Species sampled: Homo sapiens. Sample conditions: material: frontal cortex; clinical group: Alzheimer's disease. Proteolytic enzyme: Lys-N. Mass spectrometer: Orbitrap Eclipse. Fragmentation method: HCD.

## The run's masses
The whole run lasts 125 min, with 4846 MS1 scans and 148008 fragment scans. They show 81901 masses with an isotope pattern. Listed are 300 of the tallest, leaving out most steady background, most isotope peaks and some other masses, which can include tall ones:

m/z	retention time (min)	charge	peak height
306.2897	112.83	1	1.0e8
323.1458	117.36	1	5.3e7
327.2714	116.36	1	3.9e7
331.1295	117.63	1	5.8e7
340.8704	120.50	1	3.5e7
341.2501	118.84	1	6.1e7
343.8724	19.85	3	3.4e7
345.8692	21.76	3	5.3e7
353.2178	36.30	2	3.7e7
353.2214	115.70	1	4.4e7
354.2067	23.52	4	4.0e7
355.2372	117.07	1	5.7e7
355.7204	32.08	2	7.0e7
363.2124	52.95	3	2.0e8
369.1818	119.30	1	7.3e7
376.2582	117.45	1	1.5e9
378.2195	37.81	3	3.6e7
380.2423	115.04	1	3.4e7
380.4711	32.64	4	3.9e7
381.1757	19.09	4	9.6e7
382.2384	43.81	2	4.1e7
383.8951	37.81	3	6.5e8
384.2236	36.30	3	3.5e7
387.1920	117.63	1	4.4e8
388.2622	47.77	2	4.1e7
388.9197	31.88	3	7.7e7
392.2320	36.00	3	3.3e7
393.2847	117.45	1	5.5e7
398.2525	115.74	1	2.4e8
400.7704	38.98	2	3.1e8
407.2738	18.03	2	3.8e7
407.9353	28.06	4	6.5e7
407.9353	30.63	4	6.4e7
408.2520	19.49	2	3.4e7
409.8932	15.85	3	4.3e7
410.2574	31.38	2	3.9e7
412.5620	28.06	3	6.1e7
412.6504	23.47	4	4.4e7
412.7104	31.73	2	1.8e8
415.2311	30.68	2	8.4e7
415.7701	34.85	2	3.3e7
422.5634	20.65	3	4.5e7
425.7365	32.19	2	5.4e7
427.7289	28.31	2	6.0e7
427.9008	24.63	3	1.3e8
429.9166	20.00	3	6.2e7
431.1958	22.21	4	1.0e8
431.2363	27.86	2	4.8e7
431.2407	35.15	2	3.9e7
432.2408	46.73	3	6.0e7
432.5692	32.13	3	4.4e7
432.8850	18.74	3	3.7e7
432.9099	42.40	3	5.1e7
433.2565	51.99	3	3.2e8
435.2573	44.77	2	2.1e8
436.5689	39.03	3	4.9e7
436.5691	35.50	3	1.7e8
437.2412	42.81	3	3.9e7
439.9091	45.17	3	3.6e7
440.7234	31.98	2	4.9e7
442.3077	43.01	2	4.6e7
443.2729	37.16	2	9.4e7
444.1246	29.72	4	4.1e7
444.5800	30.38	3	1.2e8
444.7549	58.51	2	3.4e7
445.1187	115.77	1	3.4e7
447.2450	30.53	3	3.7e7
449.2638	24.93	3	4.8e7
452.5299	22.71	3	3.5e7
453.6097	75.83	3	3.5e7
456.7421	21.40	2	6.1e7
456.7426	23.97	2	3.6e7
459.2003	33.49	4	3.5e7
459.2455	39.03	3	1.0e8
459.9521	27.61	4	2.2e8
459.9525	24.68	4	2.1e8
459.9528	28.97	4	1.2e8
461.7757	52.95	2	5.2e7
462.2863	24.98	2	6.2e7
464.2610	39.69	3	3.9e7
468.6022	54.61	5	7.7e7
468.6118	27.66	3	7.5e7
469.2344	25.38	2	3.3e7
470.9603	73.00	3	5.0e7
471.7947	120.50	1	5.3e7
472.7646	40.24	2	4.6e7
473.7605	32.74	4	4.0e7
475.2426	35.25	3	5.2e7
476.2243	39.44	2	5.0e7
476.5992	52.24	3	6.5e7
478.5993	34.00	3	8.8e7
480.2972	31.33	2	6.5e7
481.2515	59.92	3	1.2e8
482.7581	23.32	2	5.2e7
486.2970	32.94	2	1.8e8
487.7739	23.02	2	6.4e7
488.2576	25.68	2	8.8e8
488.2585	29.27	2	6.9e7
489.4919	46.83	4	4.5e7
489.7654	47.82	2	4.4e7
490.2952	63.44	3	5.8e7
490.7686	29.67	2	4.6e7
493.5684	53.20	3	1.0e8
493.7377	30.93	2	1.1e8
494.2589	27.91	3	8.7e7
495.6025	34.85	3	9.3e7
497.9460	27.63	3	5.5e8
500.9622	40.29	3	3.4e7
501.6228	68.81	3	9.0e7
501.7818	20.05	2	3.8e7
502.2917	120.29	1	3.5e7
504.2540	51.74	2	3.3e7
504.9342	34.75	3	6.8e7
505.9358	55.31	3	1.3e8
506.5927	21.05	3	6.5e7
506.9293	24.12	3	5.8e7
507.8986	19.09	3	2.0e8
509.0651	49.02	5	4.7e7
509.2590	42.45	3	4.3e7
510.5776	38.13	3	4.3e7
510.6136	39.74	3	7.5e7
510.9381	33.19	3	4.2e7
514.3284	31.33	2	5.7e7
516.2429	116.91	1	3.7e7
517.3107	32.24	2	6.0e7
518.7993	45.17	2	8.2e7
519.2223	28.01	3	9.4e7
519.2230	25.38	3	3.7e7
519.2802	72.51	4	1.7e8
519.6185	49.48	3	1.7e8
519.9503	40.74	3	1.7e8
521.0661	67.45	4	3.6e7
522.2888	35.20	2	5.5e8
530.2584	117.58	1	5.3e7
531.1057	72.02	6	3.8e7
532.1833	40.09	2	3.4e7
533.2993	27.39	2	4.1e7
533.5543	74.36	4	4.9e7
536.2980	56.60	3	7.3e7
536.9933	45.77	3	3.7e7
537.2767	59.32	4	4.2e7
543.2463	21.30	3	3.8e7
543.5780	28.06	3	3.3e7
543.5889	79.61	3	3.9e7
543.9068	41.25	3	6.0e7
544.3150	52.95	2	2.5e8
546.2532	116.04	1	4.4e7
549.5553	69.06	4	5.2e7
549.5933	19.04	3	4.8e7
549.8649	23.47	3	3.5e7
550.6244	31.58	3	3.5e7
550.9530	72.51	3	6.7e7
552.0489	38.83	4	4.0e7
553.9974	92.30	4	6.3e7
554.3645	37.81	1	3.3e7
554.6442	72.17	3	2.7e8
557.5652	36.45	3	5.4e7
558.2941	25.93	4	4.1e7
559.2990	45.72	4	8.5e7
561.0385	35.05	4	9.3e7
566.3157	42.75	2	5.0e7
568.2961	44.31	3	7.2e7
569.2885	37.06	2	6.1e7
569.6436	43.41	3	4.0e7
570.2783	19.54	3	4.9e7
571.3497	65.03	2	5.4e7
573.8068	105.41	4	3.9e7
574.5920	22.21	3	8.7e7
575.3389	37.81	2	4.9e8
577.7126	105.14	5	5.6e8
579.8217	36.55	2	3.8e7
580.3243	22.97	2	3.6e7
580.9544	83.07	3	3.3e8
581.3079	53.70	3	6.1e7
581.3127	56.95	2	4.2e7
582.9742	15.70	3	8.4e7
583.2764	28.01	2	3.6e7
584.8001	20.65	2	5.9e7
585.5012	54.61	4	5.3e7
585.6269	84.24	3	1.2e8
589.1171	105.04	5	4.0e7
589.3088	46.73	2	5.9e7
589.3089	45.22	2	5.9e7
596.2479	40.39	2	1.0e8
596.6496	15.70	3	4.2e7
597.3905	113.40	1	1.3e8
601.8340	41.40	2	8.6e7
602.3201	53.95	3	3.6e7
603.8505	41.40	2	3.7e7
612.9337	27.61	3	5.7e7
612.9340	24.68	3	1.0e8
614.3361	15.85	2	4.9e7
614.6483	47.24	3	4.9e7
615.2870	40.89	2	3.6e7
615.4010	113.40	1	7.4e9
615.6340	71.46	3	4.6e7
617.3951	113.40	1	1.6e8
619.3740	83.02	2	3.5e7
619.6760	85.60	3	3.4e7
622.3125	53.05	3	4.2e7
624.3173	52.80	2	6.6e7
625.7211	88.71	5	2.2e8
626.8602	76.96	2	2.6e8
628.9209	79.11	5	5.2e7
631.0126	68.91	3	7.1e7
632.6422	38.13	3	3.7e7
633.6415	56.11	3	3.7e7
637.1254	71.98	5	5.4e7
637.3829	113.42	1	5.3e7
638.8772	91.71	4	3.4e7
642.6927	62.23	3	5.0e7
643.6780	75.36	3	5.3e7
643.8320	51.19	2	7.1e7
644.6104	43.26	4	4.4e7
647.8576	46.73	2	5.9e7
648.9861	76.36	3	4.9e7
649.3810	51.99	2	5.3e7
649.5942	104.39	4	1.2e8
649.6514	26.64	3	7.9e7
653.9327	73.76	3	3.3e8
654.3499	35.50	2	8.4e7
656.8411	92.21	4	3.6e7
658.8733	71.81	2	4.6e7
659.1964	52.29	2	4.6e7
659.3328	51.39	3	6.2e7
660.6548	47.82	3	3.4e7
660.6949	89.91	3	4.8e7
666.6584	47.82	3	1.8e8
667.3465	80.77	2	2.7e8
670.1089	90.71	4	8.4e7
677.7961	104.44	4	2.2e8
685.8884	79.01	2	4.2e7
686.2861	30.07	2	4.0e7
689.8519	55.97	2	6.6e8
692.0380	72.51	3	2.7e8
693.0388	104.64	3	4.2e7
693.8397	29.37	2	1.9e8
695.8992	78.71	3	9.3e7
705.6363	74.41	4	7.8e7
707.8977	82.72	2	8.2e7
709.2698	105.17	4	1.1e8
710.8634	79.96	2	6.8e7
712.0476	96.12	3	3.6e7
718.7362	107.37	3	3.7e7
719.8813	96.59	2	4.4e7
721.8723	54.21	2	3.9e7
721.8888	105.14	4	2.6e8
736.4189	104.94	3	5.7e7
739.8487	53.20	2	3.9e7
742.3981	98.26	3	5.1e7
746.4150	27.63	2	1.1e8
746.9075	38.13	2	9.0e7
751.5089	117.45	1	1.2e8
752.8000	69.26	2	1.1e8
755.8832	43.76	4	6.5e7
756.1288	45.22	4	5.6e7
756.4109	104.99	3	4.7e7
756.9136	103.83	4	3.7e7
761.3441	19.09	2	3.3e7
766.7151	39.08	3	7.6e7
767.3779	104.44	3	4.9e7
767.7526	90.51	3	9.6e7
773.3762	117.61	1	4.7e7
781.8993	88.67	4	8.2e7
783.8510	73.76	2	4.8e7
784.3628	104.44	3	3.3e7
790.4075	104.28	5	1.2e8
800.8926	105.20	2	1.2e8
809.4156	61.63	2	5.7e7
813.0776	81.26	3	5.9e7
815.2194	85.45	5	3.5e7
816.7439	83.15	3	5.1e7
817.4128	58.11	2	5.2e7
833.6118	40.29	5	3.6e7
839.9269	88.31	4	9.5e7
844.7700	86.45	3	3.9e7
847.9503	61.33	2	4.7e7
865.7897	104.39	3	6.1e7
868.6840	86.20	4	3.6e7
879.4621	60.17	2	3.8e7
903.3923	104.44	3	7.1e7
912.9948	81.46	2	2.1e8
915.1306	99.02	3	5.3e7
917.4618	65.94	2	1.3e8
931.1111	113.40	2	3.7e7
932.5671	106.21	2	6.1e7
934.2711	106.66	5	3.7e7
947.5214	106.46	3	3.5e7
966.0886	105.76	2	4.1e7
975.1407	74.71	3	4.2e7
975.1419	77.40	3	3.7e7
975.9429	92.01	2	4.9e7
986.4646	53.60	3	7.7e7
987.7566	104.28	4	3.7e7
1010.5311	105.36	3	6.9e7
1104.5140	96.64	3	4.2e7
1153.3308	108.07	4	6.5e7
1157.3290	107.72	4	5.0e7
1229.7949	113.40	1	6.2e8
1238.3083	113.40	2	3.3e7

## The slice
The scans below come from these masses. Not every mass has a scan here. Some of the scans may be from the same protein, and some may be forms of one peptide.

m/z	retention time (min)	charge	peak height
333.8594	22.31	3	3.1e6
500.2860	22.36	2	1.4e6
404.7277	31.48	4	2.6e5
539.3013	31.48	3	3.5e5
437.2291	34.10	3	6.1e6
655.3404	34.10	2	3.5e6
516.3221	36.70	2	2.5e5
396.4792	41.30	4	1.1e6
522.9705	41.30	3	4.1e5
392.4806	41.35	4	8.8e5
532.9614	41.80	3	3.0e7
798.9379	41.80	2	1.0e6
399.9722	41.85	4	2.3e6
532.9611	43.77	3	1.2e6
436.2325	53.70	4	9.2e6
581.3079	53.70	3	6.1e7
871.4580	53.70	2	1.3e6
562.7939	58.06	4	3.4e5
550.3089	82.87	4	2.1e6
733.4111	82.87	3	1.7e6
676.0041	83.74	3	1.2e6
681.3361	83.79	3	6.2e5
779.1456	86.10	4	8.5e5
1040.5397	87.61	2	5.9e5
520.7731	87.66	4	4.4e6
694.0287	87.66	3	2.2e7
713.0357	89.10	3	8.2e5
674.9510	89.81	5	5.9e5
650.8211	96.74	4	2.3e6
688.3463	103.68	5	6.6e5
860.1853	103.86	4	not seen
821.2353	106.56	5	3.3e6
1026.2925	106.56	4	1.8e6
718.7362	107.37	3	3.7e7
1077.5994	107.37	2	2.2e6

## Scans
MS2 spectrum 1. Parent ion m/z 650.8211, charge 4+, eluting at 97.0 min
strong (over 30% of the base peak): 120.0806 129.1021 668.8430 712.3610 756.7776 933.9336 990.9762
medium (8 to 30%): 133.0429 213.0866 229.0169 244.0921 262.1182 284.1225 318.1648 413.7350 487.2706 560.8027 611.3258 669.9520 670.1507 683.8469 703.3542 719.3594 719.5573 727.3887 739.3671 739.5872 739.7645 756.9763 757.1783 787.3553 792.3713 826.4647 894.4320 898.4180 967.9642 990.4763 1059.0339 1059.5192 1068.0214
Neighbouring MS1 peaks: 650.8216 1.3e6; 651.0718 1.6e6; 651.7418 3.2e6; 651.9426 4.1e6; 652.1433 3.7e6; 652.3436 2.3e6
Best candidate: KYRAAHVFFTDSC[+57.0215]PDALFNELV
Probability correct: 0.99
Identified fragments:
Imm-F 120.0806
Imm-C(cam) 133.0429
internal-PD 213.0866
internal-NE 244.0921
internal-FN 262.1182
internal-PDA 284.1225
b7++ 413.7350
b8++ 487.2706
b9++ 560.8027
b10++ 611.3258
b11++ 668.8430
b12-H2O++ 703.3542
b12++ 712.3610
b6+ 727.3887
b13++ 792.3713
b7+ 826.4647
b15++ 898.4180
b16++ 933.9336
b17++ 990.4763
b17++ 13C 990.9762

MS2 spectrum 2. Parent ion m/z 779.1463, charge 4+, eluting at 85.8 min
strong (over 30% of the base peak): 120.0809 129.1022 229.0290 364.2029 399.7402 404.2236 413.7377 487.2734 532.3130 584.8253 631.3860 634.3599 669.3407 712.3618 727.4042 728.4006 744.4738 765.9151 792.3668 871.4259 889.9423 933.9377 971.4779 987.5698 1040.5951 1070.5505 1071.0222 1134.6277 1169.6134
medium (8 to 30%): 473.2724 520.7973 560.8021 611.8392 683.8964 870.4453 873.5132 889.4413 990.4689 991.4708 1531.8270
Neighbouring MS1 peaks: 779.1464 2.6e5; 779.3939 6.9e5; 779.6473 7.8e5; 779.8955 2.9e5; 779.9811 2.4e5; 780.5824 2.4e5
Against scan 1, this peptide measures about 513.30 Da heavier. Recurring here: scan 1's b6+, b7++, b8++, b9++, b12++, b13++, b16++ and b17++.
Best candidate: KYRAAHVFFTDSC[+57.0215]PDALFNELVKSRAA
Probability correct: 0.99
Identified fragments:
Imm-F 120.0809
b6++ 364.2029
y4+ 404.2236
b7++ 413.7377
b8++ 487.2734
y5+ 532.3130
b9++ 560.8021
y6+ 631.3860
b12++ 712.3618
b6+ 727.4042
y7+ 744.4738
y14++ 765.9151
b13++ 792.3668
y8+ 873.5132
y16++ 889.4413
y16++ 13C 889.9423
b16++ 933.9377
y9+ 987.5698
b17++ 990.4689
y19++ 1071.0222
y10+ 1134.6277

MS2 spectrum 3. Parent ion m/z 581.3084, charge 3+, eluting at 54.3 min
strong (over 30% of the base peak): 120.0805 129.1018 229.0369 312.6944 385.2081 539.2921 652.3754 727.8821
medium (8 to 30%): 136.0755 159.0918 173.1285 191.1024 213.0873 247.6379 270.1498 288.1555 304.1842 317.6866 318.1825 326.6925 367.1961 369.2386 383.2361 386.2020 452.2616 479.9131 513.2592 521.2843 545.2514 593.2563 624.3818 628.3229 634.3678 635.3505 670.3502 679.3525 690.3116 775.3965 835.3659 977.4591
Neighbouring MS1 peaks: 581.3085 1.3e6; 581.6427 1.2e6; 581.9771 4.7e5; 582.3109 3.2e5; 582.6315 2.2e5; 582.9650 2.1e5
Best candidate: KSVHSLISDFKDPPTA
Probability correct: 0.99
Identified fragments:
Imm-F 120.0805
y2+ 191.1024
internal-DP 213.0873
b5++ 270.1498
y3+ 288.1555
b6-H2O++ 317.6866
b6-NH3++ 318.1825
b6++ 326.6925
y4-H2O+ 367.1961
b7++ 383.2361
y4+ 385.2081
b4+ 452.2616
b5-H2O+ 521.2843
b5+ 539.2921
a6+ 624.3818
y6+ 628.3229
b6-H2O+ 634.3678
b6-NH3+ 635.3505
b6+ 652.3754
b12-H2O++ 670.3502
b12++ 679.3525
b13++ 727.8821
y7+ 775.3965
y9+ 977.4591

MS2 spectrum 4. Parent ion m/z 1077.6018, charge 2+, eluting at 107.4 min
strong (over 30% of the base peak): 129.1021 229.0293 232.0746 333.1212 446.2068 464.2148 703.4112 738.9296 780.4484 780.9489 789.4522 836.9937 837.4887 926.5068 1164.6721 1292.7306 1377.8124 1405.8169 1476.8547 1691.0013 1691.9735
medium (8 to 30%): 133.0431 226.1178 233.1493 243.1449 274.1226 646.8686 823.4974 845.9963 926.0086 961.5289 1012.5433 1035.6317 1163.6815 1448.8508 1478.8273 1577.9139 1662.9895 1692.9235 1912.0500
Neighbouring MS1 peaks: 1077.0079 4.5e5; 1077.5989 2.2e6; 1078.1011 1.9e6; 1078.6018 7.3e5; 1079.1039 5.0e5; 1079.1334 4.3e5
Best candidate: KNPILERLAEQIATLC[+57.0215]ATL
Probability correct: 0.99
Identified fragments:
Imm-C(cam) 133.0431
b2-NH3+ 226.1178
internal-C[+57.0215]A 232.0746
y2+ 233.1493
b2+ 243.1449
internal-LC[+57.0215] 274.1226
internal-C[+57.0215]AT 333.1212
y4-H2O+ 446.2068
y4+ 464.2148
b11++ 646.8686
b12++ 703.4112
b13++ 738.9296
b14-H2O++ 780.4484
b14-H2O++ 13C 780.9489
b14++ 789.4522
b15-H2O++ 836.9937
b15-NH3++ 837.4887
b15++ 845.9963
b16++ 926.0086
b16++ 13C 926.5068
b17++ 961.5289
b9+ 1035.6317
b10+ 1164.6721
b11+ 1292.7306
a12+ 1377.8124
b12+ 1405.8169
a13+ 1448.8508
b13+ 1476.8547
y17+ 1912.0500

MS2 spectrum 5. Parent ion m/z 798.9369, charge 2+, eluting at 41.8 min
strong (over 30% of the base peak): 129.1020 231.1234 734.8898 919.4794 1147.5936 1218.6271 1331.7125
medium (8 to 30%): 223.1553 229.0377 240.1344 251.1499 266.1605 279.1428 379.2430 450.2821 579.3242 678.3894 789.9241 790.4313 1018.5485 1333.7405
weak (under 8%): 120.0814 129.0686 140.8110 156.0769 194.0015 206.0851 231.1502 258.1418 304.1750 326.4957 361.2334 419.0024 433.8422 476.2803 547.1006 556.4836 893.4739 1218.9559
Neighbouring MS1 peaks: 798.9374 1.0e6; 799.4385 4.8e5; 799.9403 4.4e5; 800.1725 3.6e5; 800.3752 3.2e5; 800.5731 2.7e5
Best candidate: KHIAEVSQEVTRSL
Probability correct: 0.99
Identified fragments:
internal-HI-CO 223.1553
internal-HI 251.1499
b2+ 266.1605
b3-H2O+ 361.2334
b3+ 379.2430
b4+ 450.2821
y4+ 476.2803
b5+ 579.3242
b6+ 678.3894
y13++ 734.8898
precursor-H2O++ 789.9241
precursor-H2O++ 13C 790.4313
b8+ 893.4739
y8+ 919.4794
y9+ 1018.5485
y10+ 1147.5936
y11+ 1218.6271
y12+ 1331.7125

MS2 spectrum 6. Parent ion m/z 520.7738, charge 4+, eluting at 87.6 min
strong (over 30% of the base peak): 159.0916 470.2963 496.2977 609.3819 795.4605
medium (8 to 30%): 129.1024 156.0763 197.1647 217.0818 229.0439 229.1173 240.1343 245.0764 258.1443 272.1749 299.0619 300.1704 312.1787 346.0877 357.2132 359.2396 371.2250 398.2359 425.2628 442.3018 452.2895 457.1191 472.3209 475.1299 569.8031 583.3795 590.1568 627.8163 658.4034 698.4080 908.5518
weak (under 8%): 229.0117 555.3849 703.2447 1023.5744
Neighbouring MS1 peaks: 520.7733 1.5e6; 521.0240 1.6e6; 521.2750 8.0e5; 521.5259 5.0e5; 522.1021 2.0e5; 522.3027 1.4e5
Best candidate: KEVLLDEDDDLWIALRH
Probability correct: 0.99
Identified fragments:
y1+ 156.0763
Imm-W 159.0916
internal-DE-CO 217.0818
internal-EV 229.1173
b2-H2O+ 240.1343
internal-DE 245.0764
b2+ 258.1443
internal-LW-CO 272.1749
internal-LW 300.1704
y2+ 312.1787
internal-DDD 346.0877
b3+ 357.2132
y6++ 398.2359
y3+ 425.2628
a4+ 442.3018
b4-H2O+ 452.2895
b4+ 470.2963
internal-DEDD 475.1299
y4+ 496.2977
a5+ 555.3849
y9++ 569.8031
b5+ 583.3795
y5+ 609.3819
b6+ 698.4080
y6+ 795.4605
y7+ 908.5518
y8+ 1023.5744

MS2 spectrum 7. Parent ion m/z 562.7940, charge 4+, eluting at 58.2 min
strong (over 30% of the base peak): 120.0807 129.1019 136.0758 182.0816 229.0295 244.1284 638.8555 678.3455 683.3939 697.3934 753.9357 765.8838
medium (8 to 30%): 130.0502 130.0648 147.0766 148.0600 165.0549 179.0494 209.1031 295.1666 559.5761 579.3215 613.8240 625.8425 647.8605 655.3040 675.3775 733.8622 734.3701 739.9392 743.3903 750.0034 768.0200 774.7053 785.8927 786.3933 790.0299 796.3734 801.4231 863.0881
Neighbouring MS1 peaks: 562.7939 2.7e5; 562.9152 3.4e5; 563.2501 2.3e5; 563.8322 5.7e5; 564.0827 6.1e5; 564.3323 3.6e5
Best candidate: KHIAEVSQEVTRSLKDFSSS
Probability correct: 0.60
Other candidates: something unlisted (0.40)
Identified fragments:
Imm-F 120.0807
b5+ 579.3215
y11++ 613.8240
y12++ 678.3455
y13-NH3++ 733.8622
y13-NH3++ 13C 734.3701
y14++ 785.8927
y14++ 13C 786.3933

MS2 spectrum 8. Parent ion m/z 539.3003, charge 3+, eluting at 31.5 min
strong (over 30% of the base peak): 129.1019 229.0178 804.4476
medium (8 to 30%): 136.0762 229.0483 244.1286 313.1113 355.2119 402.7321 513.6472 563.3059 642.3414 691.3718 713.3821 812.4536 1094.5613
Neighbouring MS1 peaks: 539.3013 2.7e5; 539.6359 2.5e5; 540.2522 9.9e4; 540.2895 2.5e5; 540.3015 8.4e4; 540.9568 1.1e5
Best candidate: KVDEAVAVLQAHHAK
Probability correct: 0.90
Identified fragments:
y1-H2O+ 129.1019
y3+ 355.2119
y7++ 402.7321
y5+ 563.3059
b6+ 642.3414
y6+ 691.3718
b7+ 713.3821
y7+ 804.4476
b8+ 812.4536

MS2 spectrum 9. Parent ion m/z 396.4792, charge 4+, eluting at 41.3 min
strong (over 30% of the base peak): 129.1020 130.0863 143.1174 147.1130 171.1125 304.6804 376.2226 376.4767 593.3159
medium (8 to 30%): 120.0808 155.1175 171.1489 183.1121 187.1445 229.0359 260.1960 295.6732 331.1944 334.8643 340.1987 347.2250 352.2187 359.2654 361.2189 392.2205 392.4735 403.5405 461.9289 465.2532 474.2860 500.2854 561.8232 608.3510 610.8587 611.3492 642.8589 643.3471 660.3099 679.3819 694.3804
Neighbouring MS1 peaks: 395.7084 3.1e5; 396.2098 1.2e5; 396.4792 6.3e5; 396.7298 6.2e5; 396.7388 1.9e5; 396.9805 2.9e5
Best candidate: KAVVGEKIM[+15.9949]HDVIK
Probability correct: 0.99
Identified fragments:
y1-H2O+ 129.1020
y1-NH3+ 130.0863
y1+ 147.1130
b2-NH3+ 183.1121
y2+ 260.1960
y3+ 359.2654
precursor-NH3++++ 392.2205
precursor-NH3++++ 13C 392.4735
y12+++ 461.9289
y4+ 474.2860
y8++ 500.2854
y10++ 593.3159
y5+ 611.3492
y11++ 642.8589

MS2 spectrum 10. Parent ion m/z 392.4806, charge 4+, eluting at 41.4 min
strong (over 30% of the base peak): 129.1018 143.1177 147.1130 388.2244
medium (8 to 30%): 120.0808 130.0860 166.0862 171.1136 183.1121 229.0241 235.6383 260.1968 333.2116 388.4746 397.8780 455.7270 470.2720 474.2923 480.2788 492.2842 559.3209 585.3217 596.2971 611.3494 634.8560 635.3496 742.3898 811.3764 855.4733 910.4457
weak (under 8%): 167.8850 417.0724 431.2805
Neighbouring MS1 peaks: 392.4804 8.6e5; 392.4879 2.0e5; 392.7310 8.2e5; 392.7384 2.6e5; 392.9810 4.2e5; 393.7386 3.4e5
Against scan 9, this peptide measures about 15.99 Da lighter. The peaks in common include scan 9's y1+, y2+, y4+ and y5+. Shifted by that mass, divided by the ion's charge: scan 9's y8++ to 492.2842, y10++ to 585.3217, y11++ to 634.8560.
Best candidate: KAVVGEKIMHDVIK
Probability correct: 0.99
Identified fragments:
y1-H2O+ 129.1018
y1-NH3+ 130.0860
internal-AV-CO 143.1177
y1+ 147.1130
internal-AV 171.1136
b2-NH3+ 183.1121
y2+ 260.1968
precursor-NH3++++ 388.2244
precursor-NH3++++ 13C 388.4746
b9-NH3++ 470.2720
y4+ 474.2923
y13+++ 480.2788
y8++ 492.2842
y10++ 585.3217
y5+ 611.3494
y11++ 634.8560
y6+ 742.3898
y7+ 855.4733

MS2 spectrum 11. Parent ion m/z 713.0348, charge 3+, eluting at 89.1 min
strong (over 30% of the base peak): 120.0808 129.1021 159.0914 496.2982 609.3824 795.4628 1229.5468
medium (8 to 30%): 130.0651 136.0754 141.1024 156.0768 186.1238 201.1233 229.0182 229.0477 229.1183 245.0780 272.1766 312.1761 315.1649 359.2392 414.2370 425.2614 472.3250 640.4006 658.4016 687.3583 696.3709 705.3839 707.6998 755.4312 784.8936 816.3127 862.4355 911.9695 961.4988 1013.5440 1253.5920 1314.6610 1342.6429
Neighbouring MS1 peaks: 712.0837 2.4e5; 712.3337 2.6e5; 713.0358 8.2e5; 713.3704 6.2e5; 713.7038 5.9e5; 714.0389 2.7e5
Best candidate: KE[+57.0215]VLLDEDDDLWIALRH
Probability correct: 0.40
Other candidates: K[+57.0215]EVLLDEDDDLWIALRH (0.25); [+57.0215]-KEVLLDEDDDLWIALRH (0.20)
Identified fragments for the first candidate:
y1+ 156.0768
Imm-W 159.0914
internal-LD-CO 201.1233
internal-LD 229.1183
internal-DE 245.0780
y2+ 312.1761
b2+ 315.1649
b3+ 414.2370
y3+ 425.2614
y4+ 496.2982
y5+ 609.3824
b5+ 640.4006
b6+ 755.4312
y6+ 795.4628
y14++ 862.4355
y15++ 911.9695
b10+ 1229.5468
b11+ 1342.6429

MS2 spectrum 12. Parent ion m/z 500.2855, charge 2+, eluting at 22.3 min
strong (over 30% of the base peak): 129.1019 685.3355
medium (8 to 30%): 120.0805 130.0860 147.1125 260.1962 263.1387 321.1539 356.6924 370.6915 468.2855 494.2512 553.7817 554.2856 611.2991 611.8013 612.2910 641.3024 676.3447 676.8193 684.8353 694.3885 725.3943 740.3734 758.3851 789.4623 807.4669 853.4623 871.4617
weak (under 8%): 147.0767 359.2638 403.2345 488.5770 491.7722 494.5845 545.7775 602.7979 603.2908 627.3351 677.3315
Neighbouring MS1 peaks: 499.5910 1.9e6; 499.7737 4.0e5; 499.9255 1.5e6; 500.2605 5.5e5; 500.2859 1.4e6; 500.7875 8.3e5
Relative to scan 9, this peptide measures about 583.33 Da lighter. Shared peaks include scan 9's y1+, y2+ and y3+.
Best candidate: KIM[+15.9949]HDVIK
Probability correct: 0.99
Identified fragments:
y1-H2O+ 129.1019
y1-NH3+ 130.0860
y1+ 147.1125
y2+ 260.1962
b5++ 321.1539
y3+ 359.2638
b6++ 370.6915
precursor-CH4SO++ 468.2855
precursor-NH3++ 491.7722
b5+ 641.3024
y6-CH4SO+ 694.3885
b6+ 740.3734
y6+ 758.3851
b7-CH4SO+ 789.4623
y7-CH4SO+ 807.4669
b7+ 853.4623
y7+ 871.4617

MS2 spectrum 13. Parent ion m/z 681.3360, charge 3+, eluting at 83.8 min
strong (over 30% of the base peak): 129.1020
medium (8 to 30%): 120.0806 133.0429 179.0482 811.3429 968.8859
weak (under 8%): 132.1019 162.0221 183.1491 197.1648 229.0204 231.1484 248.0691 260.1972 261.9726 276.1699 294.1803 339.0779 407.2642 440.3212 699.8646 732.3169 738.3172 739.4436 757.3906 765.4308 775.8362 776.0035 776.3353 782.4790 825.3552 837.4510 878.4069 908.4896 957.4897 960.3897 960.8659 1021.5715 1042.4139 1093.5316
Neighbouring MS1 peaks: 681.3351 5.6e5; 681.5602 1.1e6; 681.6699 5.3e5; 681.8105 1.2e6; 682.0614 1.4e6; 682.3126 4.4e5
Best candidate: KVLVVDQLSM[+15.9949]RMLSSC[+57.0215]C[+57.0215]
Probability correct: 0.50
Other candidates: KVLVVDQLSMRM[+15.9949]LSSC[+57.0215]C[+57.0215] (0.35)
Identified fragments for the first candidate:
Imm-C(cam) 133.0429
y1+ 179.0482
y2+ 339.0779
b4+ 440.3212
b13++ 765.4308
b7+ 782.4790

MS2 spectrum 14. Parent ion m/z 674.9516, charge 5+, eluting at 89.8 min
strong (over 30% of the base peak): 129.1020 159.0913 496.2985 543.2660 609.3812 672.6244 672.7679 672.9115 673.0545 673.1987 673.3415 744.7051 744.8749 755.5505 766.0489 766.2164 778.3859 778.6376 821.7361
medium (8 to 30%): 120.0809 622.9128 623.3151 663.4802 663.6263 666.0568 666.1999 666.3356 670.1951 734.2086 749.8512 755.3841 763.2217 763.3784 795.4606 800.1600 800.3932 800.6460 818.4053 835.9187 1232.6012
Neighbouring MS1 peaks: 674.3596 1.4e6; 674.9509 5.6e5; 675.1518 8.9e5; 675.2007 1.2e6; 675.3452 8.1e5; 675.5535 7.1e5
Compared with scan 6, the neutral mass is about 1290.66 Da heavier. The peaks in common include scan 6's y4+, y5+ and y6+.
Best candidate: KYETSGIGEARVKEVLLDEDDDLWIALRH
Probability correct: 0.60
Other candidates: something unlisted (0.40)
Identified fragments:
Imm-W 159.0913
y4+ 496.2985
y5+ 609.3812
y6+ 795.4606
b8-H2O+ 818.4053
b22+++ 821.7361

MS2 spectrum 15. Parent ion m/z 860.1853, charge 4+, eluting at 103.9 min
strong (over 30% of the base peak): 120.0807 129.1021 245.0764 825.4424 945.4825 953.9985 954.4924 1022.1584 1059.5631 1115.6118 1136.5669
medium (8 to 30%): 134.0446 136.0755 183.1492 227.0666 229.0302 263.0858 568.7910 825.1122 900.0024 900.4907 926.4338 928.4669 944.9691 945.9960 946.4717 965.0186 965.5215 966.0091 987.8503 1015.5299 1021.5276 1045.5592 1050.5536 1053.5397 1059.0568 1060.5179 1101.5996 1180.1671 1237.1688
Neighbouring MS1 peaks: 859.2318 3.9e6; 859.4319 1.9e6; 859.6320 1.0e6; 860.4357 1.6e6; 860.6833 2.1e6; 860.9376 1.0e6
Best candidate: KERISEQTYQLSRWTPIIKDIMEDTIED
Probability correct: 0.90
Identified fragments:
y1+ 134.0446
Imm-Y 136.0755
y2-H2O+ 245.0764
y2+ 263.0858
b20+++ 825.1122
b20+++ 13C 825.4424
b15-H2O++ 944.9691
b15-NH3++ 945.4825
b15++ 953.9985
b8-H2O+ 954.4924
b24+++ 987.8503
b25+++ 1021.5276
b17-NH3++ 1050.5536
b17++ 1059.0568
b17++ 13C 1059.5631
b18++ 1115.6118
b20++ 1237.1688

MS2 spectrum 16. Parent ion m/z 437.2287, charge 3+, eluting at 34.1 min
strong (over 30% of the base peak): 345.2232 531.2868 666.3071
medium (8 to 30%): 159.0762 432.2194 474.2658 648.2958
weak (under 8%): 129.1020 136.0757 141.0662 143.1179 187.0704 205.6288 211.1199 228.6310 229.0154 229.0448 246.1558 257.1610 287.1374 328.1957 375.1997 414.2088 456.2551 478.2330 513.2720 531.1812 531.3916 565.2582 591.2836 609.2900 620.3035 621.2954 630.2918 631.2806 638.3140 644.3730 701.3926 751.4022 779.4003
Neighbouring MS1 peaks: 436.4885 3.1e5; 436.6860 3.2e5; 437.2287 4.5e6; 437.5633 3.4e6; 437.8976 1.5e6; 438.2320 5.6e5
Best candidate: KYETSGIGEARV
Probability correct: 0.99
Identified fragments:
Imm-Y 136.0757
internal-GE-CO 159.0762
internal-GE 187.0704
y4-H2O++ 228.6310
y2-NH3+ 257.1610
y3-NH3+ 328.1957
y3+ 345.2232
internal-GEAR 414.2088
y4-H2O+ 456.2551
y4+ 474.2658
y5-H2O+ 513.2720
y5+ 531.2868
b5+ 609.2900
a6+ 638.3140
y6+ 644.3730
b6-H2O+ 648.2958
b6+ 666.3071
y7+ 701.3926

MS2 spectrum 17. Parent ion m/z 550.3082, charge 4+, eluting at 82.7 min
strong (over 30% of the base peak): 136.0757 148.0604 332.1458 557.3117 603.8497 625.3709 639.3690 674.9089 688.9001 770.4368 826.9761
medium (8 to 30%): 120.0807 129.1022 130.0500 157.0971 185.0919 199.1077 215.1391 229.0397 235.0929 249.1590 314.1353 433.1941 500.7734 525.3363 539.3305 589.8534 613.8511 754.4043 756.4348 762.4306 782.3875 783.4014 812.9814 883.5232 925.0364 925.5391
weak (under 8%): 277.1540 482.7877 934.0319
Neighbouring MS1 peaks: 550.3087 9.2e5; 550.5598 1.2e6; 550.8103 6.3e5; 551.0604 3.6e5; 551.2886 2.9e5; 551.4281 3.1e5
Best candidate: KRREPLPSLEAVYLITPSE
Probability correct: 0.99
Identified fragments:
y1-H2O+ 130.0500
Imm-Y 136.0757
y1+ 148.0604
internal-PS-CO 157.0971
internal-PS 185.0919
internal-TP 199.1077
internal-IT 215.1391
y2+ 235.0929
internal-YL-CO 249.1590
internal-YL 277.1540
y3-H2O+ 314.1353
y3+ 332.1458
y4+ 433.1941
b8++ 482.7877
b9++ 539.3305
b10++ 603.8497
b11++ 639.3690
b12++ 688.9001
b13++ 770.4368
b14++ 826.9761
b15++ 883.5232
b16-H2O++ 925.0364
b16-NH3++ 925.5391
b16++ 934.0319

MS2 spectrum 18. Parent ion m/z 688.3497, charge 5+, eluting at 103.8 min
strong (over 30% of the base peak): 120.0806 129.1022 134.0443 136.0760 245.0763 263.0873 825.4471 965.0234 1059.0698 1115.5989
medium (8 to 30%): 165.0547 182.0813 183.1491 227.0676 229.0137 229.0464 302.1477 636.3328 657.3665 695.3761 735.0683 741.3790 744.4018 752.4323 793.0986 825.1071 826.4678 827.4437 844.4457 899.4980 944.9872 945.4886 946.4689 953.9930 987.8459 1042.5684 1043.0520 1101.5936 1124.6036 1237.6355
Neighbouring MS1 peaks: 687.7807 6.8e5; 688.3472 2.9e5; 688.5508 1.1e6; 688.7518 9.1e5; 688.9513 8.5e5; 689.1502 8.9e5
The same neutral mass as scan 15, in a different charge state and at about the same time. Recurring here: that scan's b15++, b17++, b18++, b20+++, b24+++, y1+ and y2+.
Best candidate: KERISEQTYQLSRWTPIIKDIMEDTIED
Probability correct: 0.90
Identified fragments:
y1+ 134.0443
Imm-Y 136.0760
y2-H2O+ 245.0763
y2+ 263.0873
b15+++ 636.3328
b20+++ 825.1071
b20+++ 13C 825.4471
b15-H2O++ 944.9872
b15-NH3++ 945.4886
b15++ 953.9930
b24+++ 987.8459
b17++ 1059.0698
b18++ 1115.5989

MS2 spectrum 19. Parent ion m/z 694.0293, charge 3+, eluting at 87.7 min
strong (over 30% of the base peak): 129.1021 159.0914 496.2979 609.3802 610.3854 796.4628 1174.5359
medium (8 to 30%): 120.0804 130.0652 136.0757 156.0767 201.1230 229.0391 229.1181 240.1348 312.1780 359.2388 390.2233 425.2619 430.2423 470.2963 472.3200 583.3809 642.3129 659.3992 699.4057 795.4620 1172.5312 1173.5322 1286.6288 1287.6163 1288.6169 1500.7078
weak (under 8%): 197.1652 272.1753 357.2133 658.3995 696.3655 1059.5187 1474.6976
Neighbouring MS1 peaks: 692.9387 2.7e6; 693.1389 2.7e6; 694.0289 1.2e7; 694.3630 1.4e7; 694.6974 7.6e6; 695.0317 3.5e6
Same neutral mass as scan 6, at another charge and at about the same time. Recurring here: scan 6's b4+, b5+, y1+, y2+, y3+, y4+, y5+ and y6+.
Best candidate: KEVLLDEDDDLWIALRH
Probability correct: 0.99
Identified fragments:
y1+ 156.0767
Imm-W 159.0914
internal-EV-CO 201.1230
internal-EV 229.1181
b2-H2O+ 240.1348
y2+ 312.1780
b3+ 357.2133
y3+ 425.2619
b4+ 470.2963
y4+ 496.2979
b5+ 583.3809
y5+ 609.3802
y6+ 795.4620
b10+ 1172.5312

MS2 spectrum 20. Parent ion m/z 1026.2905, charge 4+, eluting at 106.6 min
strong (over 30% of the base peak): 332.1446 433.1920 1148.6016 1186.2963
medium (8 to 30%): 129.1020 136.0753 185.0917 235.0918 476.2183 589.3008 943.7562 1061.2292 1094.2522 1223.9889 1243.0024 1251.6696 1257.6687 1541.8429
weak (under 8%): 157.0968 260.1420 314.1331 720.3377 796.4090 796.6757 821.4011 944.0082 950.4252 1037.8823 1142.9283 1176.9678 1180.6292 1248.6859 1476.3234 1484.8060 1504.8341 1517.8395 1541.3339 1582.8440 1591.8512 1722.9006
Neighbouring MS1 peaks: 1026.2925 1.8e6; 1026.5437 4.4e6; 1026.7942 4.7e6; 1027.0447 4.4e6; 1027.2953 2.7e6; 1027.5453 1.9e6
Against scan 17, this peptide measures about 1903.93 Da heavier. Recurring here: that scan's y2+, y3+ and y4+.
Best candidate: KMTDIMTEGITIVEDINKRREPLPSLEAVYLITPSE
Probability correct: 0.90
Identified fragments:
Imm-Y 136.0753
internal-PS-CO 157.0968
internal-PS 185.0917
y2+ 235.0918
b2+ 260.1420
y3-H2O+ 314.1331
y3+ 332.1446
y4+ 433.1920
b4+ 476.2183
b5+ 589.3008
b6+ 720.3377
b8+ 950.4252
b28+++ 1061.2292
b29+++ 1094.2522
b30+++ 1148.6016
b31+++ 1186.2963
b32+++ 1223.9889
b33+++ 1257.6687

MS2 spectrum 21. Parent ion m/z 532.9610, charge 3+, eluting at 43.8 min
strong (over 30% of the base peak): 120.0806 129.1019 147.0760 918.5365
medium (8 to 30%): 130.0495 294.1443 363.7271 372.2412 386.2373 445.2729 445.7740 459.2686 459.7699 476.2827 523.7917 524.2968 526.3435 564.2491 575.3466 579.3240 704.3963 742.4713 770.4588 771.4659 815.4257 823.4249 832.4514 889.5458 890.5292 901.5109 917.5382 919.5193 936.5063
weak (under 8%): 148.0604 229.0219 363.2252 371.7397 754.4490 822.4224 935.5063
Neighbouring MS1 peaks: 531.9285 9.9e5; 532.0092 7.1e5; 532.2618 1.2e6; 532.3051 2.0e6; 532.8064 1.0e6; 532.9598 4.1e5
Best candidate: KHIAEVSQEVTRSL
Probability correct: 0.90
Identified fragments:
y4+ 476.2827
y5+ 575.3466
b5+ 579.3240
y6+ 704.3963
y7-NH3+ 815.4257
y7+ 832.4514

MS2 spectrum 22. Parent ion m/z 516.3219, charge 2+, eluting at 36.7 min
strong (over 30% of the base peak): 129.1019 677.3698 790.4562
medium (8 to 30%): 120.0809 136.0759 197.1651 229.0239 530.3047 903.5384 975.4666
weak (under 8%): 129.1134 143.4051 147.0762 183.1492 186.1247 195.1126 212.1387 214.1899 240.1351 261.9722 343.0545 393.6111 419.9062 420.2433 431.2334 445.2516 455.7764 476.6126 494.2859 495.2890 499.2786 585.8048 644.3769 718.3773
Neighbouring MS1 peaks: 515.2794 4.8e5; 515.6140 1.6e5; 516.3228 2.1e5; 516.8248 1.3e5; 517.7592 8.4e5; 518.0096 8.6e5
Best candidate: KIIFVGRAQ
Probability correct: 0.99
Identified fragments:
Imm-F 120.0809
Imm-R 129.1134
y1+ 147.0762
a2+ 214.1899
y4+ 431.2334
y5+ 530.3047
y6+ 677.3698
y7+ 790.4562
y8+ 903.5384

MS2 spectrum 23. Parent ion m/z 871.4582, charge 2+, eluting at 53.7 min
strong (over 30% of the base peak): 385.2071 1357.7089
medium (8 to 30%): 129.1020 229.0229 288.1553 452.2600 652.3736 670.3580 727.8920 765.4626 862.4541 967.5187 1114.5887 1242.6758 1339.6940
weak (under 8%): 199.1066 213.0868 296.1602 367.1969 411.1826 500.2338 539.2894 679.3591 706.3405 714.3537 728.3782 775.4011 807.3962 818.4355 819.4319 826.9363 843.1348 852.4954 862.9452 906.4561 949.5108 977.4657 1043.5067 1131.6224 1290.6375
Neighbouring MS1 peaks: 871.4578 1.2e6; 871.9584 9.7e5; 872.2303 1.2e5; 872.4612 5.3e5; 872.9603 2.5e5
The same neutral mass as scan 3, in a different charge state. Shared peaks include scan 3's b5+, b6+, b12++, b13++, y3+, y4+, y7+ and y9+.
Best candidate: KSVHSLISDFKDPPTA
Probability correct: 0.99
Identified fragments:
b2-NH3+ 199.1066
internal-DP 213.0868
y3+ 288.1553
internal-PPT 296.1602
y4-H2O+ 367.1969
y4+ 385.2071
b4+ 452.2600
y5+ 500.2338
b5+ 539.2894
b6+ 652.3736
b12-H2O++ 670.3580
b12++ 679.3591
y13++ 714.3537
b13++ 727.8920
b7+ 765.4626
y7+ 775.4011
y15++ 807.3962
b15-NH3++ 818.4355
b15++ 826.9363
b8+ 852.4954
precursor-H2O++ 862.4541
precursor-NH3++ 862.9452
b9-H2O+ 949.5108
b9+ 967.5187
y9+ 977.4657
b10+ 1114.5887
b11+ 1242.6758
y12+ 1290.6375
b12-H2O+ 1339.6940
b12+ 1357.7089

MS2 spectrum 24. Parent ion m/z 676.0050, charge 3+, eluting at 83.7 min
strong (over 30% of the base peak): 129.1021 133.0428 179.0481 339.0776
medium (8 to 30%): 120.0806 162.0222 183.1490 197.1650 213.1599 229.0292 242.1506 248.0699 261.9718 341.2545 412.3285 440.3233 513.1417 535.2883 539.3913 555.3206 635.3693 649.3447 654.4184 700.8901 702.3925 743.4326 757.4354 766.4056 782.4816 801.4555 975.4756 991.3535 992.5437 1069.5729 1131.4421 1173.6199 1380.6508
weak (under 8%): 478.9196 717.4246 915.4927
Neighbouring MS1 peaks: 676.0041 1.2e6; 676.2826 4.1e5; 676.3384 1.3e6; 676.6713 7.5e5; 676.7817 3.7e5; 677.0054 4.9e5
Best candidate: KVLVVDQLSMRMLSSC[+57.0215]C[+57.0215]
Probability correct: 0.99
Identified fragments:
Imm-C(cam) 133.0428
y1+ 179.0481
y2+ 339.0776
b3+ 341.2545
a4+ 412.3285
b4+ 440.3233
y4+ 513.1417
b5+ 539.3913
b11++ 635.3693
b6+ 654.4184
b12++ 700.8901
b13++ 757.4354
b7+ 782.4816
y9+ 1131.4421

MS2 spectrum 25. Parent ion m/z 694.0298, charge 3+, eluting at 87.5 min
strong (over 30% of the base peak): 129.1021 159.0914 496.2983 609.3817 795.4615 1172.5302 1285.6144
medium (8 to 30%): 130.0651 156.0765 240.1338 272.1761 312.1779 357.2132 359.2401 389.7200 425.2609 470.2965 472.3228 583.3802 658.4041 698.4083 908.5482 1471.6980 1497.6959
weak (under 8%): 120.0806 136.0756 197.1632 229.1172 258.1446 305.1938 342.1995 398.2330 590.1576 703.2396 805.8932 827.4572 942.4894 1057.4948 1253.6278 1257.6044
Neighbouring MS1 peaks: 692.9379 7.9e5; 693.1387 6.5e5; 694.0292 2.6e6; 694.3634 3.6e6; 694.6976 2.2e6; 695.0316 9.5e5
Same neutral mass as scan 6, at another charge and at about the same time. The peaks in common include that scan's y1+, y2+, y3+, y4+, y5+, y6+, y6++ and y7+.
Best candidate: KEVLLDEDDDLWIALRH
Probability correct: 0.99
Identified fragments:
y1+ 156.0765
Imm-W 159.0914
internal-EV 229.1172
b2-H2O+ 240.1338
b2+ 258.1446
y5++ 305.1938
y2+ 312.1779
internal-EVL 342.1995
b3+ 357.2132
y6-NH3++ 389.7200
y6++ 398.2330
y3+ 425.2609
b4+ 470.2965
y4+ 496.2983
b5+ 583.3802
y5+ 609.3817
b6+ 698.4083
y6+ 795.4615
y13++ 805.8932
b7+ 827.4572
y7+ 908.5482
b9+ 1057.4948
b10+ 1172.5302
y10+ 1253.6278
b11+ 1285.6144
b12+ 1471.6980
y12+ 1497.6959

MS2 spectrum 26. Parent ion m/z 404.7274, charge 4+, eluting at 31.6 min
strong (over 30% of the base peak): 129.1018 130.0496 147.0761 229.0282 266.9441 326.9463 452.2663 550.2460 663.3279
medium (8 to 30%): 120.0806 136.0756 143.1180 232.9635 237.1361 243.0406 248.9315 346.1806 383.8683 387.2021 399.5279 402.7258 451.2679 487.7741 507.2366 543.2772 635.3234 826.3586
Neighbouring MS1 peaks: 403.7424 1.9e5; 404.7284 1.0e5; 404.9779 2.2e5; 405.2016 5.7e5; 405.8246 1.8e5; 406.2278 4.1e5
Best candidate: KVDEAVAVLQAHHAK
Probability correct: 0.90
Identified fragments:
y1-H2O+ 129.1018
y6++ 346.1806
y7++ 402.7258
y8++ 452.2663
y9++ 487.7741
b5+ 543.2772

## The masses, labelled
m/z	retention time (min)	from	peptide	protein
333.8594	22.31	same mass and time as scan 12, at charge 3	KIM[+15.9949]HDVIK	STXBP1
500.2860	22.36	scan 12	KIM[+15.9949]HDVIK	STXBP1
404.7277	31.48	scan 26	KVDEAVAVLQAHHAK	PABPC4
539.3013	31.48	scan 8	KVDEAVAVLQAHHAK	PABPC4
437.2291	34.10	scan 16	KYETSGIGEARV	STXBP1
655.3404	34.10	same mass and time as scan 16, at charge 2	KYETSGIGEARV	STXBP1
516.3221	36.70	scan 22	KIIFVGRAQ	PABPC4
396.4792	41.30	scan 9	KAVVGEKIM[+15.9949]HDVIK	STXBP1
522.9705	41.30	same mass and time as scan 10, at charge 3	KAVVGEKIMHDVIK	STXBP1
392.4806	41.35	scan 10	KAVVGEKIMHDVIK	STXBP1
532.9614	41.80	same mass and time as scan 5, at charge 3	KHIAEVSQEVTRSL	STXBP1
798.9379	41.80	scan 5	KHIAEVSQEVTRSL	STXBP1
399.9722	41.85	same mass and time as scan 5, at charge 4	KHIAEVSQEVTRSL	STXBP1
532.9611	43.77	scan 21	KHIAEVSQEVTRSL	STXBP1
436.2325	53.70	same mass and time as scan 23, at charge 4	KSVHSLISDFKDPPTA	STXBP1
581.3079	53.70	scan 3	KSVHSLISDFKDPPTA	STXBP1
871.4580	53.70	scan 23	KSVHSLISDFKDPPTA	STXBP1
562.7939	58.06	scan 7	KHIAEVSQEVTRSLKDFSSS (uncertain)	STXBP1, if the peptide is right
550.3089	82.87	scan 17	KRREPLPSLEAVYLITPSE	STXBP1
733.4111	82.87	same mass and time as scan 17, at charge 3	KRREPLPSLEAVYLITPSE	STXBP1
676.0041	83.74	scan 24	KVLVVDQLSMRMLSSC[+57.0215]C[+57.0215]	STXBP1
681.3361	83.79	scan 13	KVLVVDQLSM[+15.9949]RMLSSC[+57.0215]C[+57.0215] (site uncertain)	STXBP1
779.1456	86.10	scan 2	KYRAAHVFFTDSC[+57.0215]PDALFNELVKSRAA	STXBP1
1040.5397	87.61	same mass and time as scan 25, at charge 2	KEVLLDEDDDLWIALRH	STXBP1
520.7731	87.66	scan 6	KEVLLDEDDDLWIALRH	STXBP1
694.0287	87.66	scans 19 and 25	KEVLLDEDDDLWIALRH	STXBP1
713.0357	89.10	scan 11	KE[+57.0215]VLLDEDDDLWIALRH (site uncertain)	STXBP1
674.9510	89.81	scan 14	KYETSGIGEARVKEVLLDEDDDLWIALRH (uncertain)	STXBP1, if the peptide is right
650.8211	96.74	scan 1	KYRAAHVFFTDSC[+57.0215]PDALFNELV	STXBP1
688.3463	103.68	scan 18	KERISEQTYQLSRWTPIIKDIMEDTIED	STXBP1
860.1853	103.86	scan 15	KERISEQTYQLSRWTPIIKDIMEDTIED	STXBP1
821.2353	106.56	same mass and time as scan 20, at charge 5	KMTDIMTEGITIVEDINKRREPLPSLEAVYLITPSE	STXBP1
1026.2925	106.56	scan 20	KMTDIMTEGITIVEDINKRREPLPSLEAVYLITPSE	STXBP1
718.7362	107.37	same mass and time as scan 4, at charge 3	KNPILERLAEQIATLC[+57.0215]ATL	STXBP1
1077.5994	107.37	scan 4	KNPILERLAEQIATLC[+57.0215]ATL	STXBP1

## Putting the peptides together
- Scans 1, 2, 3, 4, 5, 6, 9, 10, 11, 12, 13, 15, 16, 17, 18, 19, 20, 21, 23, 24 and 25: 13 peptides of Syntaxin-binding protein 1 (STXBP1, P61764). These scans cover residues 7-20, 29-124, 165-183, 265-307 and 465-492 of its 594 residues. Scans 7 and 14 may belong here too.
- Scans 8, 22 and 26: 2 peptides of Polyadenylate-binding protein 4 (PABPC4, Q13310). These scans cover residues 259-267 and 615-629 of its 644 residues.